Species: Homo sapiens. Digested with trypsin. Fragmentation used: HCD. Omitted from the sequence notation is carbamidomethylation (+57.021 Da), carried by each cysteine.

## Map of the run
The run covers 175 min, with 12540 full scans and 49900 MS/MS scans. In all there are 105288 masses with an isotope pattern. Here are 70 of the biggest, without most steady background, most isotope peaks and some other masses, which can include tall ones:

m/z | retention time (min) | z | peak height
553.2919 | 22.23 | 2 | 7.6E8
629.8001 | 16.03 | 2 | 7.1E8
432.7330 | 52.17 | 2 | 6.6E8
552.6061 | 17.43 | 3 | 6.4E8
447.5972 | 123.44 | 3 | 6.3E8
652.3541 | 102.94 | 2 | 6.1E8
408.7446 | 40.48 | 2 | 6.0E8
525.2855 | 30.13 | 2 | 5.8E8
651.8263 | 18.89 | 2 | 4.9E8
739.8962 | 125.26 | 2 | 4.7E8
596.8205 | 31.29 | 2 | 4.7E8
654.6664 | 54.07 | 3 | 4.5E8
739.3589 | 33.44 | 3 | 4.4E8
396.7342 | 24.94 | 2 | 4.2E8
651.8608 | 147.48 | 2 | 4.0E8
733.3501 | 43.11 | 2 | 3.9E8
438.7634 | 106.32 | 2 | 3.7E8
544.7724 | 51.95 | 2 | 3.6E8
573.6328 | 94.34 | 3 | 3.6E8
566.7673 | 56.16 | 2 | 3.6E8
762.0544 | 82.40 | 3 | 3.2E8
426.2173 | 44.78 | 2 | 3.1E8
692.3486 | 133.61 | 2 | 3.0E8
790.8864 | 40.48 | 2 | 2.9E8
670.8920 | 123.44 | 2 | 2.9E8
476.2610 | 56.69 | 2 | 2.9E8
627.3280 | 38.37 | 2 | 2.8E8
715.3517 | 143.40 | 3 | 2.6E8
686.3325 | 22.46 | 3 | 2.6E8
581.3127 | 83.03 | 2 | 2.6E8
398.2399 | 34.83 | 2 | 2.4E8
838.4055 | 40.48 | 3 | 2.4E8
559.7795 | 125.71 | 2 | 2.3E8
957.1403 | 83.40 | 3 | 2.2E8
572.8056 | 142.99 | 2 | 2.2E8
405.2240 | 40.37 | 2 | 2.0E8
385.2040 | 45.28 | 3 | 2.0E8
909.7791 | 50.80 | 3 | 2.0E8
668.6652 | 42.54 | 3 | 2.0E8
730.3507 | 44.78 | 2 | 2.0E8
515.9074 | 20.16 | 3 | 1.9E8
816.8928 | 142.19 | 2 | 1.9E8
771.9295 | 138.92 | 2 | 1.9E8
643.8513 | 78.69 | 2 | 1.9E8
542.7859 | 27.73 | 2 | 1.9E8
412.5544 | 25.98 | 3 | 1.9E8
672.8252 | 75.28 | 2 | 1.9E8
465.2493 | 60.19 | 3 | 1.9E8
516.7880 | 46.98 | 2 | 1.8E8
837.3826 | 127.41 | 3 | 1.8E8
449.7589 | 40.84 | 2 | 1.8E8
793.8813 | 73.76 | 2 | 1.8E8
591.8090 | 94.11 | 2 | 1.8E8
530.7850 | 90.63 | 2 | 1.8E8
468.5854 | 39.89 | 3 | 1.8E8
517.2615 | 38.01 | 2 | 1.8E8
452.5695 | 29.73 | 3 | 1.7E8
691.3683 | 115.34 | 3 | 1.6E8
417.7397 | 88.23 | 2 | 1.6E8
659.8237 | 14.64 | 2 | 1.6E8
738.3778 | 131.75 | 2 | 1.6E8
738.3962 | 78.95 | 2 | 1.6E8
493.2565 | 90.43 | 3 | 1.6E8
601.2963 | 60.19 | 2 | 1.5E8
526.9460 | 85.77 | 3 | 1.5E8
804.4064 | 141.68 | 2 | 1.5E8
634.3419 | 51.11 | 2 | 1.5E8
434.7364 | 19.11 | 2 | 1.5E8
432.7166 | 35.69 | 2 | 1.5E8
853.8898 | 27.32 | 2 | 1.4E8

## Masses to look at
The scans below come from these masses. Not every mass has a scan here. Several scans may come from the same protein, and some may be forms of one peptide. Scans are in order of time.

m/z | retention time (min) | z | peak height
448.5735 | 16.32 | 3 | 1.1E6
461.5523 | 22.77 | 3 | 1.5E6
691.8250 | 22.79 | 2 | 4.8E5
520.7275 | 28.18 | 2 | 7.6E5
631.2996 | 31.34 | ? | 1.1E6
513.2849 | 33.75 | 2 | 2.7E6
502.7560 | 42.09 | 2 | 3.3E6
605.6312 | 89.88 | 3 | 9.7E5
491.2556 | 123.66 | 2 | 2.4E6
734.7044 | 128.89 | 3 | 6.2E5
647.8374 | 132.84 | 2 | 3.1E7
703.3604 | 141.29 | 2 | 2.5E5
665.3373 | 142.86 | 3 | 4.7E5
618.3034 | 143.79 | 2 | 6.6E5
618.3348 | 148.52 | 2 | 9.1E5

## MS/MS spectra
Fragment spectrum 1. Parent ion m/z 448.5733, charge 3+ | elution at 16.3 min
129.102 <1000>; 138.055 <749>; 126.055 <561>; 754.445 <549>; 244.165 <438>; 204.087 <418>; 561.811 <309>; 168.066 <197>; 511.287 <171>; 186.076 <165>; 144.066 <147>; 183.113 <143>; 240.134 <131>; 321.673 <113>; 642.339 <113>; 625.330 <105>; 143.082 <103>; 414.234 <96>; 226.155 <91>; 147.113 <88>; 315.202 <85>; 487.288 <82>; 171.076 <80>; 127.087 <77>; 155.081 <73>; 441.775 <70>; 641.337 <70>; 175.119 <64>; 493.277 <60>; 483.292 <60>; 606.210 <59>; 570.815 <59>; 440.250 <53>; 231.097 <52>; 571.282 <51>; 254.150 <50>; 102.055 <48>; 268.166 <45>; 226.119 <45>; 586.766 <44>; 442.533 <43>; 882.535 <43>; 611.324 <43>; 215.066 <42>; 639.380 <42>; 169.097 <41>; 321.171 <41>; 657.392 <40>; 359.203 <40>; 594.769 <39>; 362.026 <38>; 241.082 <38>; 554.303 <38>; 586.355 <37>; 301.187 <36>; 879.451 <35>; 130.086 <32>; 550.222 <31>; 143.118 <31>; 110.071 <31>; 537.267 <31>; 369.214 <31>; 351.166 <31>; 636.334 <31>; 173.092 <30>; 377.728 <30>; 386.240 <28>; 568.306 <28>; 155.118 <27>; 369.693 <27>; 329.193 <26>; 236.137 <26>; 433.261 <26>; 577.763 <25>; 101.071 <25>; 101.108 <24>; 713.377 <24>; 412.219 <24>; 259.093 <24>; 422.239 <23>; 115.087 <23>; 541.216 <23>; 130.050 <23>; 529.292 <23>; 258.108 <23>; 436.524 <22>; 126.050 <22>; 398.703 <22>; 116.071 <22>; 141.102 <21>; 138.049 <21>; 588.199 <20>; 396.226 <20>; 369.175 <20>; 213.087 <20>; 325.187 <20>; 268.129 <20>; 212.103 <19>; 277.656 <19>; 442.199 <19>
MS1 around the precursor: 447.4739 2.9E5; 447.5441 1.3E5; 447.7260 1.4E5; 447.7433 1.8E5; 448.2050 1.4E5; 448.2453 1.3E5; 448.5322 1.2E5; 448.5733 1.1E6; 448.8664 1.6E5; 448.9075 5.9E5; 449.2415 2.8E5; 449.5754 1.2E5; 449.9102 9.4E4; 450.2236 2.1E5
Assignment: EEKPAVT[+203.0794]AAPK
Probability correct: 0.90
Also possible: none in contention
From: Alpha-crystallin B chain (CRYAB, P02511)
Assignments: 147.113 is y1 +K, 244.165 is y2 +P, 315.202 is y3 +A, 386.240 is y4 +A, 487.288 is y5 +T, 586.355 is y6 +V, 657.392 is y7 +A, 754.445 is y8 +P, 377.728 is y8^2+, 882.535 is y9 +K, 441.775 is y9^2+, 259.093 is b2 +EE, 129.102 is y1-H2O, 130.086 is y1-NH3, 226.155 is y2-H2O, 369.214 is y4-NH3, 639.380 is y7-H2O, 433.261 is y9-NH3^2+, 241.082 is b2-H2O, 369.175 is b3-H2O, 537.267 is b5-H2O, 636.334 is b6-H2O, 879.451 is b9-H2O, 102.055 is a1, 231.097 is a2, 138.055 is HexNAc fragment oxonium, 144.066 is HexNAc fragment oxonium, 168.066 is HexNAc-2H2O oxonium, 186.076 is HexNAc-H2O oxonium, 204.087 is HexNAc oxonium, 570.815 is Y0^2+, 115.087 is int AA-CO, 141.102 is int PA-CO, 143.082 is int AA, 155.081 is int TA-H2O, 169.097 is int PA, 173.092 is int TA, 240.134 is int AAP, 268.166 is int PAV, 440.250 is int PAVTA, 511.287 is int PAVTAA, 101.108 is immonium K

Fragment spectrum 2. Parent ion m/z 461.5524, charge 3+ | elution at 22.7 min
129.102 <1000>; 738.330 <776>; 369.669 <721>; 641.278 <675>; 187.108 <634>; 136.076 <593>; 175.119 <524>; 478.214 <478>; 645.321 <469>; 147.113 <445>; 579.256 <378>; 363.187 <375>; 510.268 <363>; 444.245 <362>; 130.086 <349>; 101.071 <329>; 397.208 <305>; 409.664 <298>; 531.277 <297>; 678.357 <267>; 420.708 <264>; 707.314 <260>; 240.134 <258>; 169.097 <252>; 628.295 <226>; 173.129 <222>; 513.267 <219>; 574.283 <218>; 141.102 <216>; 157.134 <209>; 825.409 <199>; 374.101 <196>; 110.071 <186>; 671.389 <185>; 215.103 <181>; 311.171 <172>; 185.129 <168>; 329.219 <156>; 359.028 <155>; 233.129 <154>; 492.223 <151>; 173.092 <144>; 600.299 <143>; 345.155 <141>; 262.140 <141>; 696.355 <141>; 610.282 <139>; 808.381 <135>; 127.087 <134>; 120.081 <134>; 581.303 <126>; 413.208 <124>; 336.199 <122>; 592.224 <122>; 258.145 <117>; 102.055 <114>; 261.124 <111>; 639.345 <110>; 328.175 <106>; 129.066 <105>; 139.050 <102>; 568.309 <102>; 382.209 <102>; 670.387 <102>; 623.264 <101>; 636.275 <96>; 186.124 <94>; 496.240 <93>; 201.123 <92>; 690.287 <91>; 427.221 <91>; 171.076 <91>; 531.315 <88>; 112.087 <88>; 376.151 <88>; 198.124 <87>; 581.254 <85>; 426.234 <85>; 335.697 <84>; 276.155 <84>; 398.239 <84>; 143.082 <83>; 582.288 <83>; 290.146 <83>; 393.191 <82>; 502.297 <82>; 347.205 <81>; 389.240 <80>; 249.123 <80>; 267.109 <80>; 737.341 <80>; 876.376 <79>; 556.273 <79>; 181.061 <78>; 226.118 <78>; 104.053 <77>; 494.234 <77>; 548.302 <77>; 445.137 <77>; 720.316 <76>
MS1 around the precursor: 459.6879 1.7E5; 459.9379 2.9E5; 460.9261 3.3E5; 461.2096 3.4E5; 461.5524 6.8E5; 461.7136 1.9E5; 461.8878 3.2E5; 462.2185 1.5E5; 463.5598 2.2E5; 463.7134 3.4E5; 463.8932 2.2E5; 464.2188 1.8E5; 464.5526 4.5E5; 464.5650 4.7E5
Assignment: KSIDSNPYDTDK
Probability correct: 0.99
Also possible: none in contention
From: Vesicle-fusing ATPase (NSF, P46459)
Assignments: 147.113 is y1 +K, 262.140 is y2 +D, 363.187 is y3 +T, 478.214 is y4 +D, 641.278 is y5 +Y, 738.330 is y6 +P, 369.669 is y6^2+, 329.219 is b3 +KSI, 444.245 is b4 +D, 531.277 is b5 +S, 645.321 is b6 +N, 129.102 is y1-H2O, 130.086 is y1-NH3, 173.092 is y3-H2O^2+, 623.264 is y5-H2O, 720.316 is y6-H2O, 198.124 is b2-H2O, 426.234 is b4-H2O, 427.221 is b4-NH3, 513.267 is b5-H2O, 628.295 is b6-NH3, 376.151 is int PYD, 592.224 is int PYDTD, 136.076 is immonium Y

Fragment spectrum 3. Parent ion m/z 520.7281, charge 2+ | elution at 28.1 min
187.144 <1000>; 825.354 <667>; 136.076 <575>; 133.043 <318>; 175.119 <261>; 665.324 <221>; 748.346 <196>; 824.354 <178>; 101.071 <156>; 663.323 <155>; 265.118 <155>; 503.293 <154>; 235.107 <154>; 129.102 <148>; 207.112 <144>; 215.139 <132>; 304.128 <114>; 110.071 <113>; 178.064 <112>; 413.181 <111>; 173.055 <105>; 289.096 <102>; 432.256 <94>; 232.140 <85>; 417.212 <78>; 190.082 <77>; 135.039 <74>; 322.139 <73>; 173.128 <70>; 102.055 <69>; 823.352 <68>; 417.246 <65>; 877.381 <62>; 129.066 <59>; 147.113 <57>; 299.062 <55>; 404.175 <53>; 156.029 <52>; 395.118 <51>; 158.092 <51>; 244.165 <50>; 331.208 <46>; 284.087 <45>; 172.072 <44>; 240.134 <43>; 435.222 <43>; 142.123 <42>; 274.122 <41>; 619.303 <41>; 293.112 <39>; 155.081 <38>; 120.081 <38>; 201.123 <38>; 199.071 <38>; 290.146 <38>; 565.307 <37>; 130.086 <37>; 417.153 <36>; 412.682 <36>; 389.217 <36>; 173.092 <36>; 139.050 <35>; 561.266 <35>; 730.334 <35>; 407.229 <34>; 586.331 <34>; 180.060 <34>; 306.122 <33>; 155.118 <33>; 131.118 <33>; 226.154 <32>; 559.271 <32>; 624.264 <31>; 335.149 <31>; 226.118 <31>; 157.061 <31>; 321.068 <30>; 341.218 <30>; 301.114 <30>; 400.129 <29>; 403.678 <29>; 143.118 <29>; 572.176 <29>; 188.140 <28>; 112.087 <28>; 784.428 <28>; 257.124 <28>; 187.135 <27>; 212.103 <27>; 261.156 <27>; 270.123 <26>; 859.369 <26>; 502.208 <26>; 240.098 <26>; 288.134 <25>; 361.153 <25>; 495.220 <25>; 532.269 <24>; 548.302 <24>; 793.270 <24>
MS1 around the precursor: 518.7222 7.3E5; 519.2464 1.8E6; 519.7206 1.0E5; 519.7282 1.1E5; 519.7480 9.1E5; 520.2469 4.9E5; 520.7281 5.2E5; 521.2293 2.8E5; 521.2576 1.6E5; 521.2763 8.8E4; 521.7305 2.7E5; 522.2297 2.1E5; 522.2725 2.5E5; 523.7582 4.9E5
Assignment: YEESDLER
Probability correct: 0.99
Also possible: none in contention
From: Sorting nexin-24 (SNX24, Q9Y343)
Assignments: 175.119 is y1 +R, 417.246 is y3 +LE, 532.269 is y4 +D, 619.303 is y5 +S, 748.346 is y6 +E, 877.381 is y7 +E, 293.112 is b2 +YE, 158.092 is y1-NH3, 730.334 is y6-H2O, 859.369 is y7-H2O, 265.118 is a2, 102.055 is immonium E, 112.087 is immonium R-NH3, 136.076 is immonium Y
Probably co-isolated: TLCCATVGR (2+, m/z 519.25): 215.139 is b2, 232.140 is y2, 331.208 is y3, 432.256 is y4, 503.293 is y5, 663.323 is y6, 823.352 is y7

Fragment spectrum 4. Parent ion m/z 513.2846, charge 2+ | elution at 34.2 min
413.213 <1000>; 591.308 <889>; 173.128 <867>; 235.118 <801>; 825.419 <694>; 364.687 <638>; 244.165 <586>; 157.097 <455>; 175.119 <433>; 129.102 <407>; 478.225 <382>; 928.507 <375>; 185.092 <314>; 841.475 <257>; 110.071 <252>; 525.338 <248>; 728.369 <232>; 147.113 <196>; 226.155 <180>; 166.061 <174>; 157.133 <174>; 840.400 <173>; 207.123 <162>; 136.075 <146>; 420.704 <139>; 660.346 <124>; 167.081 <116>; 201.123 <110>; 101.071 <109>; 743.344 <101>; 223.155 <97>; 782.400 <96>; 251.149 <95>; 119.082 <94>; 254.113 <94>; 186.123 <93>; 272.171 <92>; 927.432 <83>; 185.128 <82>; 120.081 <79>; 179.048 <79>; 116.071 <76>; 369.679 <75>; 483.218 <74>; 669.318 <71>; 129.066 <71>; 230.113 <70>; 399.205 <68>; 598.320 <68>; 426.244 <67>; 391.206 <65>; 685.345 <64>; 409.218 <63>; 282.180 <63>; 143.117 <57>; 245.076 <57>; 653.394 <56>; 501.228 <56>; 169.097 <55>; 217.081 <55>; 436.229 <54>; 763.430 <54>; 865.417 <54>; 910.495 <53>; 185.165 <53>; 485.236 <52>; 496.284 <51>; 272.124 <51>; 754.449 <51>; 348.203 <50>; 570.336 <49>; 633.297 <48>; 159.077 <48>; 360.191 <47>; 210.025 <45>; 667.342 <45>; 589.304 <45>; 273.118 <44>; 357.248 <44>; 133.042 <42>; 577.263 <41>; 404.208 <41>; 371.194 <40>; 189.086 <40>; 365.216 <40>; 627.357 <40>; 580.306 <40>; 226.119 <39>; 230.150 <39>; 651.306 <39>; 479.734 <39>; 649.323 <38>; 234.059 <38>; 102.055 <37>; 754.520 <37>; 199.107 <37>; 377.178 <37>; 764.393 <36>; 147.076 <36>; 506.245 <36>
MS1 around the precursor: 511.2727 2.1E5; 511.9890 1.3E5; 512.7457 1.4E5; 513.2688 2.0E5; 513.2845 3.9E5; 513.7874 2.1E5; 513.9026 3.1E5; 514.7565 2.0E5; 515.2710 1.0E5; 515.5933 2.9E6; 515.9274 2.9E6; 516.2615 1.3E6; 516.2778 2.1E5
Assignment: unassigned

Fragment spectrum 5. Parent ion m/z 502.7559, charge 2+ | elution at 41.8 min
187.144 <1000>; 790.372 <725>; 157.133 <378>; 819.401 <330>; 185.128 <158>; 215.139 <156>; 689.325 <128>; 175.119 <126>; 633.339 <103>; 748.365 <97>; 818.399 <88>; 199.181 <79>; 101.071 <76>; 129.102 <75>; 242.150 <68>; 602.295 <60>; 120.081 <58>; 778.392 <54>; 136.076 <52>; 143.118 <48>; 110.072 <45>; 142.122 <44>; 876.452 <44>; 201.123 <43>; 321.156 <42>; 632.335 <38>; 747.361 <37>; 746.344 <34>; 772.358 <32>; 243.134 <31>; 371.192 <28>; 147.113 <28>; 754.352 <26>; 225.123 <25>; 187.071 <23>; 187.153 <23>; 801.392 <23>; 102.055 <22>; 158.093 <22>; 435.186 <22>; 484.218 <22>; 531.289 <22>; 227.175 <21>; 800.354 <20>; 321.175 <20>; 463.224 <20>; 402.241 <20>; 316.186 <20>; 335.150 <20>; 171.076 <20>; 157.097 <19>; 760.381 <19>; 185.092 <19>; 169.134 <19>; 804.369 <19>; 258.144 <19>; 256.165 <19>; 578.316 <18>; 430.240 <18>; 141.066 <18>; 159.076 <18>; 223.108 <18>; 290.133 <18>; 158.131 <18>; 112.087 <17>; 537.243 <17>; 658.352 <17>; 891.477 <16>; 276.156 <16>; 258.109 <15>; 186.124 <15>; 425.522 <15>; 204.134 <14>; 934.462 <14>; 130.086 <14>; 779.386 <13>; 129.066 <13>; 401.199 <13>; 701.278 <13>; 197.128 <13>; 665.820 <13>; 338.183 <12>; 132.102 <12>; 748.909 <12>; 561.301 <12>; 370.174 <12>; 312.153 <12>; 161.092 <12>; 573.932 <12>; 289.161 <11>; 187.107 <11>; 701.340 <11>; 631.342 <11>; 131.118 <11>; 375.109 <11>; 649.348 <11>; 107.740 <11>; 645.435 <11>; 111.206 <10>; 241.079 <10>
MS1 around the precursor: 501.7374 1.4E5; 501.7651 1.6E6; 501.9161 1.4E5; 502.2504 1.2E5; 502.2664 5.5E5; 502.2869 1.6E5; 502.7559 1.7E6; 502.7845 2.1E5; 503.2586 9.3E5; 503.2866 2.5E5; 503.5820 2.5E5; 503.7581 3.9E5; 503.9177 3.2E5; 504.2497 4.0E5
Assignment: TITSTYYR
Probability correct: 0.99
Also possible: none in contention
From: Ras-related protein Rab-35 (RAB35, Q15286)
Assignments: 175.119 is y1 +R, 338.183 is y2 +Y, 602.295 is y4 +TY, 689.325 is y5 +S, 790.372 is y6 +T, 215.139 is b2 +TI, 316.186 is b3 +T, 158.093 is y1-NH3, 321.156 is y2-NH3, 484.218 is y3-NH3, 772.358 is y6-H2O, 197.128 is b2-H2O, 187.144 is a2, 290.133 is int TST, 112.087 is immonium R-NH3, 136.076 is immonium Y

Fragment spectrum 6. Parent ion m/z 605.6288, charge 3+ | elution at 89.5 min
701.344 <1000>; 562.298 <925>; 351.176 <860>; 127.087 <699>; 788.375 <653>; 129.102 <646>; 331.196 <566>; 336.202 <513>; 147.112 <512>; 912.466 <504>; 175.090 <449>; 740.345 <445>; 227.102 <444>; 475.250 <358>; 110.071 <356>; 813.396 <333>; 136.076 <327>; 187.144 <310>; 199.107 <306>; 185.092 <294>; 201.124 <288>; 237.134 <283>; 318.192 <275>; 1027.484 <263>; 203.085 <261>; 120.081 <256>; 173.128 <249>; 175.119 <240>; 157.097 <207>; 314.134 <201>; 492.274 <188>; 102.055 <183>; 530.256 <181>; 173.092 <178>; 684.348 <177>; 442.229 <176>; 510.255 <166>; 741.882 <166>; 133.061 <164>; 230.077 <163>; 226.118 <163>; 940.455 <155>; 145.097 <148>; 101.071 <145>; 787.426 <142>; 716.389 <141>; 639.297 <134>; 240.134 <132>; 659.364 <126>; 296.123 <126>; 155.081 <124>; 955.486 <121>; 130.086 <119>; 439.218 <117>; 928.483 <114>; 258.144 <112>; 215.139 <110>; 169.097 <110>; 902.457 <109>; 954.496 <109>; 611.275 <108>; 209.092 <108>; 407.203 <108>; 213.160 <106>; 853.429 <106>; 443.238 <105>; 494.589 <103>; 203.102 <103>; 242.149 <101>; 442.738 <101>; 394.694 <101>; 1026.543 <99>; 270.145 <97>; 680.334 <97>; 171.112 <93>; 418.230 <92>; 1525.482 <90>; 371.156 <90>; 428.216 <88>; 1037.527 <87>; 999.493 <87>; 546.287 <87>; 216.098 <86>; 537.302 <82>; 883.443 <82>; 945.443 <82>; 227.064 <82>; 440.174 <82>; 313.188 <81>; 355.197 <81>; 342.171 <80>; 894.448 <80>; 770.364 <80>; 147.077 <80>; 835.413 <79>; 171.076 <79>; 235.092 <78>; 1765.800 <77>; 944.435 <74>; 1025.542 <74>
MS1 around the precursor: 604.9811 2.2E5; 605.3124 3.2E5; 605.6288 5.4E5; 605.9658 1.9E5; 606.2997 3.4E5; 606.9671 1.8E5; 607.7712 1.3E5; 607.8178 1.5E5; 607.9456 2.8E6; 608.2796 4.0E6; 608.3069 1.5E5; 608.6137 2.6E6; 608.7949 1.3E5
Assignment: HVVPEPESSLTEAYEK
Probability correct: 0.99
Also possible: none in contention
From: Dihydropyrimidinase-related protein 3 (DPYSL3, Q14195)
Assignments: 147.112 is y1 +K, 439.218 is y3 +YE, 510.255 is y4 +A, 639.297 is y5 +E, 740.345 is y6 +T, 853.429 is y7 +L, 940.455 is y8 +S, 1027.484 is y9 +S, 237.134 is b2 +HV, 336.202 is b3 +V, 562.298 is b5 +PE, 770.364 is b14^2+, 129.102 is y1-H2O, 130.086 is y1-NH3, 258.144 is y2-H2O, 835.413 is y7-H2O, 318.192 is b3-H2O, 296.123 is int PES-H2O, 314.134 is int PES, 102.055 is immonium E, 110.071 is immonium H, 136.076 is immonium Y

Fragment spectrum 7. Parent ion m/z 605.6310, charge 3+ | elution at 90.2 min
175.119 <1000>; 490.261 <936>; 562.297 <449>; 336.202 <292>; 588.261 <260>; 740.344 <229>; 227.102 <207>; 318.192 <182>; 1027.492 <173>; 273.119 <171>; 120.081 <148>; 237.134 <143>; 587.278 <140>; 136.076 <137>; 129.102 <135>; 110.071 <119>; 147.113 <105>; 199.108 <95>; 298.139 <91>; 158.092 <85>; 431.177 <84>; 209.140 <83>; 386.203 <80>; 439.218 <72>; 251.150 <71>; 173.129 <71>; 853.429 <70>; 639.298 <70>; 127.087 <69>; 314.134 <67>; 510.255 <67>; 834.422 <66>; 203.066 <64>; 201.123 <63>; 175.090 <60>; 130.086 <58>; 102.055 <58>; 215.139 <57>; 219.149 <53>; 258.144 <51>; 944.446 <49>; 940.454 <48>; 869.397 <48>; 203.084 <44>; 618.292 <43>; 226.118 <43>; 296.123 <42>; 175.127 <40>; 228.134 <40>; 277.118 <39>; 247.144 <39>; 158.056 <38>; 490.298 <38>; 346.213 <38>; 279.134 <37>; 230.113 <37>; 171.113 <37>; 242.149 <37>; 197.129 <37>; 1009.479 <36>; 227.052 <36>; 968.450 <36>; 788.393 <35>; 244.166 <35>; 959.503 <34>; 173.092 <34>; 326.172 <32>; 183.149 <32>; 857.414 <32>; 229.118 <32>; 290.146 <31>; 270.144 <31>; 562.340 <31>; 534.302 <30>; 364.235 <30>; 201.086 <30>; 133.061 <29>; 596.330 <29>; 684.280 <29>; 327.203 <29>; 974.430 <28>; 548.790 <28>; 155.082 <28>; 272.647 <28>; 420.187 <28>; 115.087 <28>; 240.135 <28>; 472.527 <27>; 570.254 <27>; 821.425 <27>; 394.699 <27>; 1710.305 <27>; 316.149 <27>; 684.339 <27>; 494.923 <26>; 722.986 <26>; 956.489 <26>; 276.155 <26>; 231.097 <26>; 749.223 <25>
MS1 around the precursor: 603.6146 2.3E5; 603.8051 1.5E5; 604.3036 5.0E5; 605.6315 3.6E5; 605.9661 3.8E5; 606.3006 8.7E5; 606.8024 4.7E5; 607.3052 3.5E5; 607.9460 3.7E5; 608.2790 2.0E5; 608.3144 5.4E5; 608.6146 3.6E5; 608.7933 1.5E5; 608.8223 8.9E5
The same precursor as scan 6. The peaks in common include that scan's y1, y3, y4, y5, y6, y7, y8 and y9.
Assignment: HVVPEPESSLTEAYEK
Probability correct: 0.99
Also possible: none in contention
From: Dihydropyrimidinase-related protein 3 (DPYSL3, Q14195)
Assignments: 147.113 is y1 +K, 276.155 is y2 +E, 439.218 is y3 +Y, 510.255 is y4 +A, 639.298 is y5 +E, 740.344 is y6 +T, 853.429 is y7 +L, 940.454 is y8 +S, 1027.492 is y9 +S, 237.134 is b2 +HV, 336.202 is b3 +V, 562.297 is b5 +PE, 788.393 is b7 +PE, 394.699 is b7^2+, 129.102 is y1-H2O, 130.086 is y1-NH3, 258.144 is y2-H2O, 1009.479 is y9-H2O, 570.254 is y10-NH3^2+, 618.292 is y11-H2O^2+, 318.192 is b3-H2O, 272.647 is b5-H2O^2+, 857.414 is b8-H2O, 944.446 is b9-H2O, 209.140 is a2, 534.302 is a5, 296.123 is int PES-H2O, 314.134 is int PES, 326.172 is int VPE, 102.055 is immonium E, 110.071 is immonium H, 136.076 is immonium Y

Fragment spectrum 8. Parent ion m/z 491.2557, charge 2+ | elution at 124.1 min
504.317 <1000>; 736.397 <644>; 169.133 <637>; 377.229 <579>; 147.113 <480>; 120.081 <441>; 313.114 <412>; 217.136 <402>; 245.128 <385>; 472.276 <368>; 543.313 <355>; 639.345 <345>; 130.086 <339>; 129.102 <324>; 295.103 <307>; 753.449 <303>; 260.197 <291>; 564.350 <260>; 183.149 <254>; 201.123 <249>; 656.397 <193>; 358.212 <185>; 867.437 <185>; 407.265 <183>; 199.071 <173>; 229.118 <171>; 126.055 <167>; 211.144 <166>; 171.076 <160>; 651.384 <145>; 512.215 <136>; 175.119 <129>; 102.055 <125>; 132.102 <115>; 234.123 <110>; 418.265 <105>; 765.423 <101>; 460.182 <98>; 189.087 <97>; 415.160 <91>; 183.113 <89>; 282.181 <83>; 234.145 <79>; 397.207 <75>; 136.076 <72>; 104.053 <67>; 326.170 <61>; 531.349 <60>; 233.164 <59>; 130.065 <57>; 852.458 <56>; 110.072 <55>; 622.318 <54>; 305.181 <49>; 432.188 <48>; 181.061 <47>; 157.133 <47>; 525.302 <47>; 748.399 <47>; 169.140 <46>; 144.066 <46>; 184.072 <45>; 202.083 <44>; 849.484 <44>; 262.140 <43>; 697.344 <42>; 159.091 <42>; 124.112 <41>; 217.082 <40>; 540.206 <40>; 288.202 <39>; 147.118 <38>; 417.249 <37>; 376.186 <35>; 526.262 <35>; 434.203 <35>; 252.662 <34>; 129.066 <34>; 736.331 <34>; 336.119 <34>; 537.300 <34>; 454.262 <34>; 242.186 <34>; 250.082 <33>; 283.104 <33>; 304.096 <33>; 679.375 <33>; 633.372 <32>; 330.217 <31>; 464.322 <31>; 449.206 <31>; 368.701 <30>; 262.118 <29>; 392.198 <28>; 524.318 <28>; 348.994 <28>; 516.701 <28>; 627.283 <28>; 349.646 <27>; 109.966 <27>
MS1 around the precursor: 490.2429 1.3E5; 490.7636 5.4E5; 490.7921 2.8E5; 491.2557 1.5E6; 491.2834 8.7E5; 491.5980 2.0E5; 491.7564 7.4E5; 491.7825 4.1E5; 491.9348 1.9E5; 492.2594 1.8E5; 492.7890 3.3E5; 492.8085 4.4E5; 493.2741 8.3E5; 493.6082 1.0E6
Assignment: ESNFPFIK
Probability correct: 0.99
Also possible: none in contention
From: Vesicle-fusing ATPase (NSF, P46459)
Assignments: 147.113 is y1 +K, 260.197 is y2 +I, 407.265 is y3 +F, 504.317 is y4 +P, 252.662 is y4^2+, 651.384 is y5 +F, 765.423 is y6 +N, 852.458 is y7 +S, 217.082 is b2 +ES, 129.102 is y1-H2O, 130.086 is y1-NH3, 242.186 is y2-H2O, 748.399 is y6-NH3, 199.071 is b2-H2O, 313.114 is b3-H2O, 460.182 is b4-H2O, 102.055 is a1, 189.087 is a2, 358.212 is int PFI, 392.198 is int FPF, 120.081 is immonium F

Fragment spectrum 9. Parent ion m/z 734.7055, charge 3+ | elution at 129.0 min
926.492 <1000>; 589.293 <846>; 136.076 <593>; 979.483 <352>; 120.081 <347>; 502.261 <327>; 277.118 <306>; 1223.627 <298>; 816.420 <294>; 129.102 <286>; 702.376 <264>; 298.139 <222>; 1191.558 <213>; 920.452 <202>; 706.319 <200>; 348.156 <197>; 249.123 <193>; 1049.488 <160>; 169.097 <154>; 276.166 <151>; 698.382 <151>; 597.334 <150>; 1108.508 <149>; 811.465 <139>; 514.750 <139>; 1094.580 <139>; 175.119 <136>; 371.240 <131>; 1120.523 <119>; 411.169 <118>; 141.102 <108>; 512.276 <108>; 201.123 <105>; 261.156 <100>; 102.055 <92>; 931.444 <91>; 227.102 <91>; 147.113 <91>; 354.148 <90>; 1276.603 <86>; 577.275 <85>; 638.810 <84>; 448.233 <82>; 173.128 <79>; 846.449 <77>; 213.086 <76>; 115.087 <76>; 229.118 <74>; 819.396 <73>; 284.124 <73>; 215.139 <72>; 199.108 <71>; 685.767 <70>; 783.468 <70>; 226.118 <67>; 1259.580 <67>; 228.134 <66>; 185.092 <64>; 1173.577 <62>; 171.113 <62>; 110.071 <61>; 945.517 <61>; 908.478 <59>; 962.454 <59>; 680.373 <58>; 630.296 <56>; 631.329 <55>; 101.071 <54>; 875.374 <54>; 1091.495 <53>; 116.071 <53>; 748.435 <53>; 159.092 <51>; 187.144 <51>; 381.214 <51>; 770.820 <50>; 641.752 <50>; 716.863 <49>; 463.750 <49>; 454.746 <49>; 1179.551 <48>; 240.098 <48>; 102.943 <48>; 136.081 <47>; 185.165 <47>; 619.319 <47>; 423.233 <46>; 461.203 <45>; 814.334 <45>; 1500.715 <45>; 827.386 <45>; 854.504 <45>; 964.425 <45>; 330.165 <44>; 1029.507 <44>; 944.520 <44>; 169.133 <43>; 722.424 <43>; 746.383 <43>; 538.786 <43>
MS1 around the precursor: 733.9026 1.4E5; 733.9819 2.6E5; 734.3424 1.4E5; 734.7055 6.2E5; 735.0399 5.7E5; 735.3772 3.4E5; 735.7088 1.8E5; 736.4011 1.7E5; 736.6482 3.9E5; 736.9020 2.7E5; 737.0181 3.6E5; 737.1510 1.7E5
Assignment: RTLPETLDPAEYNISPETR
Probability correct: 0.99
Also possible: none in contention
From: NADH dehydrogenase [ubiquinone] 1 beta subcomplex subunit 4 (NDUFB4, O95168)
Assignments: 175.119 is y1 +R, 276.166 is y2 +T, 502.261 is y4 +PE, 589.293 is y5 +S, 702.376 is y6 +I, 816.420 is y7 +N, 979.483 is y8 +Y, 1179.551 is y10 +AE, 1276.603 is y11 +P, 638.810 is y11^2+, 371.240 is b3 +RTL, 597.334 is b5 +PE, 698.382 is b6 +T, 811.465 is b7 +L, 926.492 is b8 +D, 463.750 is b8^2+, 512.276 is b9^2+ +P, 1094.580 is b10 +A, 1223.627 is b11 +E, 1500.715 is b13 +YN, 962.454 is y8-NH3, 1091.495 is y9-NH3, 1259.580 is y11-NH3, 630.296 is y11-NH3^2+, 680.373 is b6-H2O, 908.478 is b8-H2O, 454.746 is b8-H2O^2+, 538.786 is b10-H2O^2+, 783.468 is a7, 141.102 is int PA-CO, 169.097 is int PA, 173.128 is int IS-CO, 185.092 is int SP, 187.144 is int TL-CO, 199.108 is int PE-CO, 201.123 is int IS, 213.086 is int DP, 215.139 is int TL, 227.102 is int PE, 228.134 is int NI, 229.118 is int LD, 284.124 is int DPA, 298.139 is int PAE, 330.165 is int TLD, 461.203 is int PAEY, 102.055 is immonium E, 136.076 is immonium Y

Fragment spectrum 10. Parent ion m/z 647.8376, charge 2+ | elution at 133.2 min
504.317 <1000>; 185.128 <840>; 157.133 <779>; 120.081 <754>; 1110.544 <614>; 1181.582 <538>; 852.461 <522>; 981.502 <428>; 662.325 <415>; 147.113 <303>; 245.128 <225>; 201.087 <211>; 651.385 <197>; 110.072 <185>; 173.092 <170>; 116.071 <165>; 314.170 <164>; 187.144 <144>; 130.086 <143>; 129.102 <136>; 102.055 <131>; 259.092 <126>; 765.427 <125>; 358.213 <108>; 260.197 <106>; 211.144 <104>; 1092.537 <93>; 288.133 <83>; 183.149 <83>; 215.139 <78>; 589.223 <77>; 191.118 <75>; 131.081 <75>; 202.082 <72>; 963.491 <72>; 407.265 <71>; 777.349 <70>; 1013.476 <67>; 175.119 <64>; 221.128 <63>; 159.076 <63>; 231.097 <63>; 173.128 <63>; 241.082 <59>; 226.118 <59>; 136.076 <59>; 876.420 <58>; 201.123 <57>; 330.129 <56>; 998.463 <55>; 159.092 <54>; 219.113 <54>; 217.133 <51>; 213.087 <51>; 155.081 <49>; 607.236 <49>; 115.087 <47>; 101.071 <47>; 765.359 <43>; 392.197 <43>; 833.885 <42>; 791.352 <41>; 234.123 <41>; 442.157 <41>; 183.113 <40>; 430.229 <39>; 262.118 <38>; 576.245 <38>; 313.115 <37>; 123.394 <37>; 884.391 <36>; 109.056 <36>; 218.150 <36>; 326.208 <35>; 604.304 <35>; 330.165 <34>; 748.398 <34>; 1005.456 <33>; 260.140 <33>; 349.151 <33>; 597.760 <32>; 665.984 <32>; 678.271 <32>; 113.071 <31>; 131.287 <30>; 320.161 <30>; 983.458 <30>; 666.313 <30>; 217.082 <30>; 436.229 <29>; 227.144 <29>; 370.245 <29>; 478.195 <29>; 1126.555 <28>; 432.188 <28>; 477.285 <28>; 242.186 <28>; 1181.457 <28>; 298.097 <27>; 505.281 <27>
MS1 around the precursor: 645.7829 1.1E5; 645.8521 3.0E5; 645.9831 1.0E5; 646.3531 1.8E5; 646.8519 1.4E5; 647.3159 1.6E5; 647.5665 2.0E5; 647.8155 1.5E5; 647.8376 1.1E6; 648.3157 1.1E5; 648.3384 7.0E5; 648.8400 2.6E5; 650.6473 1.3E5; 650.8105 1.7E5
Against scan 8, this peptide measures about 313.16 Da heavier. The peaks in common include scan 8's y1, y2, y3, y4, y5, y6 and y7.
Assignment: IAEESNFPFIK
Probability correct: 0.99
Also possible: none in contention
From: Vesicle-fusing ATPase (NSF, P46459)
Assignments: 147.113 is y1 +K, 260.197 is y2 +I, 407.265 is y3 +F, 504.317 is y4 +P, 651.385 is y5 +F, 765.427 is y6 +N, 852.461 is y7 +S, 981.502 is y8 +E, 1110.544 is y9 +E, 1181.582 is y10 +A, 185.128 is b2 +IA, 314.170 is b3 +E, 791.352 is b7, 129.102 is y1-H2O, 130.086 is y1-NH3, 242.186 is y2-H2O, 748.398 is y6-NH3, 963.491 is y8-H2O, 1092.537 is y9-H2O, 157.133 is a2, 173.092 is int AE-CO, 201.087 is int AE, 202.082 is int SN, 217.082 is int ES, 217.133 is int FP-CO, 231.097 is int EE-CO, 234.123 is int NF-CO, 241.082 is int EE-H2O, 245.128 is int FP, 259.092 is int EE, 262.118 is int NF, 330.129 is int AEE, 349.151 is int SNF, 358.213 is int PFI, 392.197 is int FPF, 478.195 is int ESNF, 505.281 is int FPFI, 102.055 is immonium E, 120.081 is immonium F

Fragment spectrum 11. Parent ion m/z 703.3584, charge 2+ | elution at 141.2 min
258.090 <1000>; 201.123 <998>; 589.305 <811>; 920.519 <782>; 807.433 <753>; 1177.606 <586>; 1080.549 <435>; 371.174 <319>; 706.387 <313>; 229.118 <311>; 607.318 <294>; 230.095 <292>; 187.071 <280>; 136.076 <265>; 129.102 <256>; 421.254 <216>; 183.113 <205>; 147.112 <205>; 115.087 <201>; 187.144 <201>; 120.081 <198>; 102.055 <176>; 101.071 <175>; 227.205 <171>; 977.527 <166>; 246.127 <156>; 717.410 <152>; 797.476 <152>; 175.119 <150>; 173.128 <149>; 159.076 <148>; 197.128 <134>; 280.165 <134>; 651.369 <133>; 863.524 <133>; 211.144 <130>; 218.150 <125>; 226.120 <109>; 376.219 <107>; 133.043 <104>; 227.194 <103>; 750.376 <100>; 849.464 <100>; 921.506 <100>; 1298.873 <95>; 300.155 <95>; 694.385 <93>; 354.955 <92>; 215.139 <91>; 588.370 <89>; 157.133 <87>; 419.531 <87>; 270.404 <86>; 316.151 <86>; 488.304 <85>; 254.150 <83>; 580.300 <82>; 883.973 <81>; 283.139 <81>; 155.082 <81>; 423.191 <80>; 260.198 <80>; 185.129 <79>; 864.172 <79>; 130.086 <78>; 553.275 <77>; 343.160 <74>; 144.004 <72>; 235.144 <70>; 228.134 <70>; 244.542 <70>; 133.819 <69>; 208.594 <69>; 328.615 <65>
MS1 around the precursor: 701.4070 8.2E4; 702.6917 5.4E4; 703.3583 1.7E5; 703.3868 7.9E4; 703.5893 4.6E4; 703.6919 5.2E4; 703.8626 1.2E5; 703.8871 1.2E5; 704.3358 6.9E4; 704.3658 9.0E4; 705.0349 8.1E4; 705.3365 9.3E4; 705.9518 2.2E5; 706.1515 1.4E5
Assignment: EVPCLTVADFVR
Probability correct: 0.99
Also possible: none in contention
From: Inactive tyrosine-protein kinase PEAK1 (PEAK1, Q9H792)
Assignments: 175.119 is y1 +R, 421.254 is y3 +FV, 607.318 is y5 +AD, 706.387 is y6 +V, 807.433 is y7 +T, 920.519 is y8 +L, 1080.549 is y9 +C, 1177.606 is y10 +P, 589.305 is y10^2+, 229.118 is b2 +EV, 580.300 is y10-H2O^2+, 102.055 is a1, 201.123 is a2, 159.076 is int AD-CO, 187.071 is int AD, 187.144 is int LT-CO, 197.128 is int VP, 215.139 is int LT, 230.095 is int PC-CO, 258.090 is int PC, 371.174 is int PCL, 120.081 is immonium F, 133.043 is immonium C(cam)

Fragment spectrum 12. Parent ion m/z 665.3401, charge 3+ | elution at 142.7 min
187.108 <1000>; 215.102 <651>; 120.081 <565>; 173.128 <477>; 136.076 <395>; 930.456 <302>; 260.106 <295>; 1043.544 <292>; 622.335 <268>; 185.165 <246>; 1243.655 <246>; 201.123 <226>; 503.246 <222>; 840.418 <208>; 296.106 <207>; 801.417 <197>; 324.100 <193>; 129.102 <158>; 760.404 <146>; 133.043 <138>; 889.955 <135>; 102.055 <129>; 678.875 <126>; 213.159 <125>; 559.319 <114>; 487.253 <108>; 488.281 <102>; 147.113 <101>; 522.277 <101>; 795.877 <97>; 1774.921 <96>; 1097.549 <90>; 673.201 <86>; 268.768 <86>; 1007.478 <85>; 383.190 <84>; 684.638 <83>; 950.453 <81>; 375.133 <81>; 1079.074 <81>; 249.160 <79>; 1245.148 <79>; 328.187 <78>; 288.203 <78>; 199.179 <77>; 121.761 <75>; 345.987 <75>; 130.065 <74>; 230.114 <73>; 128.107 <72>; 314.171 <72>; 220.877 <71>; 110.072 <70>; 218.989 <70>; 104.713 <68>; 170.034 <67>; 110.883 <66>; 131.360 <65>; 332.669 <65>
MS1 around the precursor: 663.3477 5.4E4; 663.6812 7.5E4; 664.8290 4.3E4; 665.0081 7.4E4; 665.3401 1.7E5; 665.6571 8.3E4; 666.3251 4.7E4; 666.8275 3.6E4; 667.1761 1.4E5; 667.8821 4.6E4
Assignment: DVVCYLSLLETGRPQDK isolated at M+1
Probability correct: 0.99
Also possible: none in contention
From: Diacylglycerol kinase gamma (DGKG, P49619)
Assignments: 147.113 is y1 +K, 487.253 is y4 +PQD, 801.417 is y7 +TGR, 930.456 is y8 +E, 1043.544 is y9 +L, 522.277 is y9^2+, 1243.655 is y11 +SL, 622.335 is y11^2+, 678.875 is y12^2+ +L, 760.404 is y13^2+ +Y, 840.418 is y14^2+ +C, 889.955 is y15^2+ +V, 215.102 is b2 +DV, 314.171 is b3 +V, 950.453 is b8, 129.102 is y1-H2O, 187.108 is a2, 173.128 is int LS-CO, 201.123 is int LS, 260.106 is int VC, 296.106 is int CY-CO, 324.100 is int CY, 102.055 is immonium E, 133.043 is immonium C(cam), 136.076 is immonium Y

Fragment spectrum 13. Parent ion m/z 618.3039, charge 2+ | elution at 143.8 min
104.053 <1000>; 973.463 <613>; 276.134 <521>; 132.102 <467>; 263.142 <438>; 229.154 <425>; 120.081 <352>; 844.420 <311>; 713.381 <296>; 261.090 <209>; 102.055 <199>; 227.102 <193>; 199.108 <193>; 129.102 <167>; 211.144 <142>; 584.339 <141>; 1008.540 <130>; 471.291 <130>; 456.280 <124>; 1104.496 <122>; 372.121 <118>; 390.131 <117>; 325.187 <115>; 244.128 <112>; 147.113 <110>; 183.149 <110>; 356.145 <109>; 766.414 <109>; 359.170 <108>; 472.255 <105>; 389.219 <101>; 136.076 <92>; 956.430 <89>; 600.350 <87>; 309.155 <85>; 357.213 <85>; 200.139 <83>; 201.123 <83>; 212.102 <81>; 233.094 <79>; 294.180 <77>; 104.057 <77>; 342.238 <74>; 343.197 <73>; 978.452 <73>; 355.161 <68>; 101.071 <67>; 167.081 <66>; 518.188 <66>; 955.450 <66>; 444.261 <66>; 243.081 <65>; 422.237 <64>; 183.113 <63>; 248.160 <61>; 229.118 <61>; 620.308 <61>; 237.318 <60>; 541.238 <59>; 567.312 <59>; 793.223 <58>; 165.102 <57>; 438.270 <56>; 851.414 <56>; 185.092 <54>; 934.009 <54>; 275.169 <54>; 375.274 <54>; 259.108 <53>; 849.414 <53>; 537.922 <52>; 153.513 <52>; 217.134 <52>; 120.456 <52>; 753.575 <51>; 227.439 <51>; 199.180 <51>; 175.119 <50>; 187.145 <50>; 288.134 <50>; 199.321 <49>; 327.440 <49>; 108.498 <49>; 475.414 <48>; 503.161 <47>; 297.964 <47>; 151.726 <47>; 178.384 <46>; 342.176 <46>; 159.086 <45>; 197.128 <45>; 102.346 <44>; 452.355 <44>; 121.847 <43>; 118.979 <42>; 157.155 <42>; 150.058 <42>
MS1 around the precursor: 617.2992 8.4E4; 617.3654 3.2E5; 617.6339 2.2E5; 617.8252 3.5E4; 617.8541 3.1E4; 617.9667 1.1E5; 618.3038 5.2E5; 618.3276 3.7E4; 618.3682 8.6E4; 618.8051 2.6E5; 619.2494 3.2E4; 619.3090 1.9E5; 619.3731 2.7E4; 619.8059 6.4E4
Assignment: KDVLQEMEML
Probability correct: 0.99
Also possible: none in contention
From: Vesicle-fusing ATPase (NSF, P46459)
Assignments: 132.102 is y1 +L, 263.142 is y2 +M, 244.128 is b2 +KD, 343.197 is b3 +V, 456.280 is b4 +L, 584.339 is b5 +Q, 713.381 is b6 +E, 844.420 is b7 +M, 973.463 is b8 +E, 1104.496 is b9 +M, 227.102 is b2-NH3, 325.187 is b3-H2O, 438.270 is b4-H2O, 567.312 is b5-NH3, 955.450 is b8-H2O, 956.430 is b8-NH3, 372.121 is int EME-H2O, 390.131 is int EME, 518.188 is int QEME, 101.071 is immonium Q, 102.055 is immonium E, 104.053 is immonium M

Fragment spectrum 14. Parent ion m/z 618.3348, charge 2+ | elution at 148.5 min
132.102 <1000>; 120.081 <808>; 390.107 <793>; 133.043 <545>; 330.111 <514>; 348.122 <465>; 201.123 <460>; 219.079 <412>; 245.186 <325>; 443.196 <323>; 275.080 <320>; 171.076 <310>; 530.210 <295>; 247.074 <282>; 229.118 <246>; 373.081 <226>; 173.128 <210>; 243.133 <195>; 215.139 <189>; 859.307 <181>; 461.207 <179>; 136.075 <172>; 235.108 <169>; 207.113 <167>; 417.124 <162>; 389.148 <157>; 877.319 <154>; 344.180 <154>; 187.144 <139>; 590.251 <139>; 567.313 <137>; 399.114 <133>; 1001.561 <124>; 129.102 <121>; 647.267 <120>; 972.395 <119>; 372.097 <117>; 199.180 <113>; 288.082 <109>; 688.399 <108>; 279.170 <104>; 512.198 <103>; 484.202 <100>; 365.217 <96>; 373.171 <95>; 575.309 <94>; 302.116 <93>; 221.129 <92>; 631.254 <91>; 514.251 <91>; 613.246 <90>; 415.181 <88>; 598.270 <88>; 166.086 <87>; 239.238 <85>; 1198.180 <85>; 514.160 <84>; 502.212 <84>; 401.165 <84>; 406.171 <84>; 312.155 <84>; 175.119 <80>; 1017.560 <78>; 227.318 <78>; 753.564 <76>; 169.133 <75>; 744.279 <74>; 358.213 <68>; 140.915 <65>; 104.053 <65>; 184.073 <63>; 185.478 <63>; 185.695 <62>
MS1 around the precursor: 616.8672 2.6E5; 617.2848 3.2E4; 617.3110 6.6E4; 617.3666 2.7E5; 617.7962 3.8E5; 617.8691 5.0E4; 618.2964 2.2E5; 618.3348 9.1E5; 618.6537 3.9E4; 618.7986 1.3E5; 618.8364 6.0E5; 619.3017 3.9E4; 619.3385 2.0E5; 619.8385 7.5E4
Assignment: SFEALLADLTR
Probability correct: 0.35
Also possible: none in contention
From: Serine/threonine-protein kinase DCLK1 (DCLK1, O15075), if the peptide is right
Assignments: 175.119 is y1 +R, 575.309 is y5, 688.399 is y6 +L, 1001.561 is y9 +EAL, 235.108 is b2 +SF, 207.113 is a2, 120.081 is immonium F

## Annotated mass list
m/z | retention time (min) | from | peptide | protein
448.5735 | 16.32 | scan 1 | EEKPAVT[+203.0794]AAPK | CRYAB
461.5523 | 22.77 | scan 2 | KSIDSNPYDTDK | NSF
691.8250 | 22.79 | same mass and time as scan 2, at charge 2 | KSIDSNPYDTDK | NSF
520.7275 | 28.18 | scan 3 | YEESDLER | SNX24
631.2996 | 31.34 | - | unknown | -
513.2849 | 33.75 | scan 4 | unknown | -
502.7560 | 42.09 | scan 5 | TITSTYYR | RAB35
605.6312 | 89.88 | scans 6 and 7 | HVVPEPESSLTEAYEK | DPYSL3
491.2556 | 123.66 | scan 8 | ESNFPFIK | NSF
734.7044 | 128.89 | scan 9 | RTLPETLDPAEYNISPETR | NDUFB4
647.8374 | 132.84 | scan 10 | IAEESNFPFIK | NSF
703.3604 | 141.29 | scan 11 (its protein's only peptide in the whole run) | EVPCLTVADFVR | PEAK1 (rests on one peptide)
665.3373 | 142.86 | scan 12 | DVVCYLSLLETGRPQDK isolated at M+1 | DGKG
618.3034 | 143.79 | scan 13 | KDVLQEMEML | NSF
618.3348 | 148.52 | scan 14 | SFEALLADLTR (only a guess) | DCLK1, if the peptide is right

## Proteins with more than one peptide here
- Scans 2, 8, 10 and 13: 4 peptides of Vesicle-fusing ATPase (NSF, P46459). These scans cover residues 105-116, 556-566 and 649-658 of its 744 residues.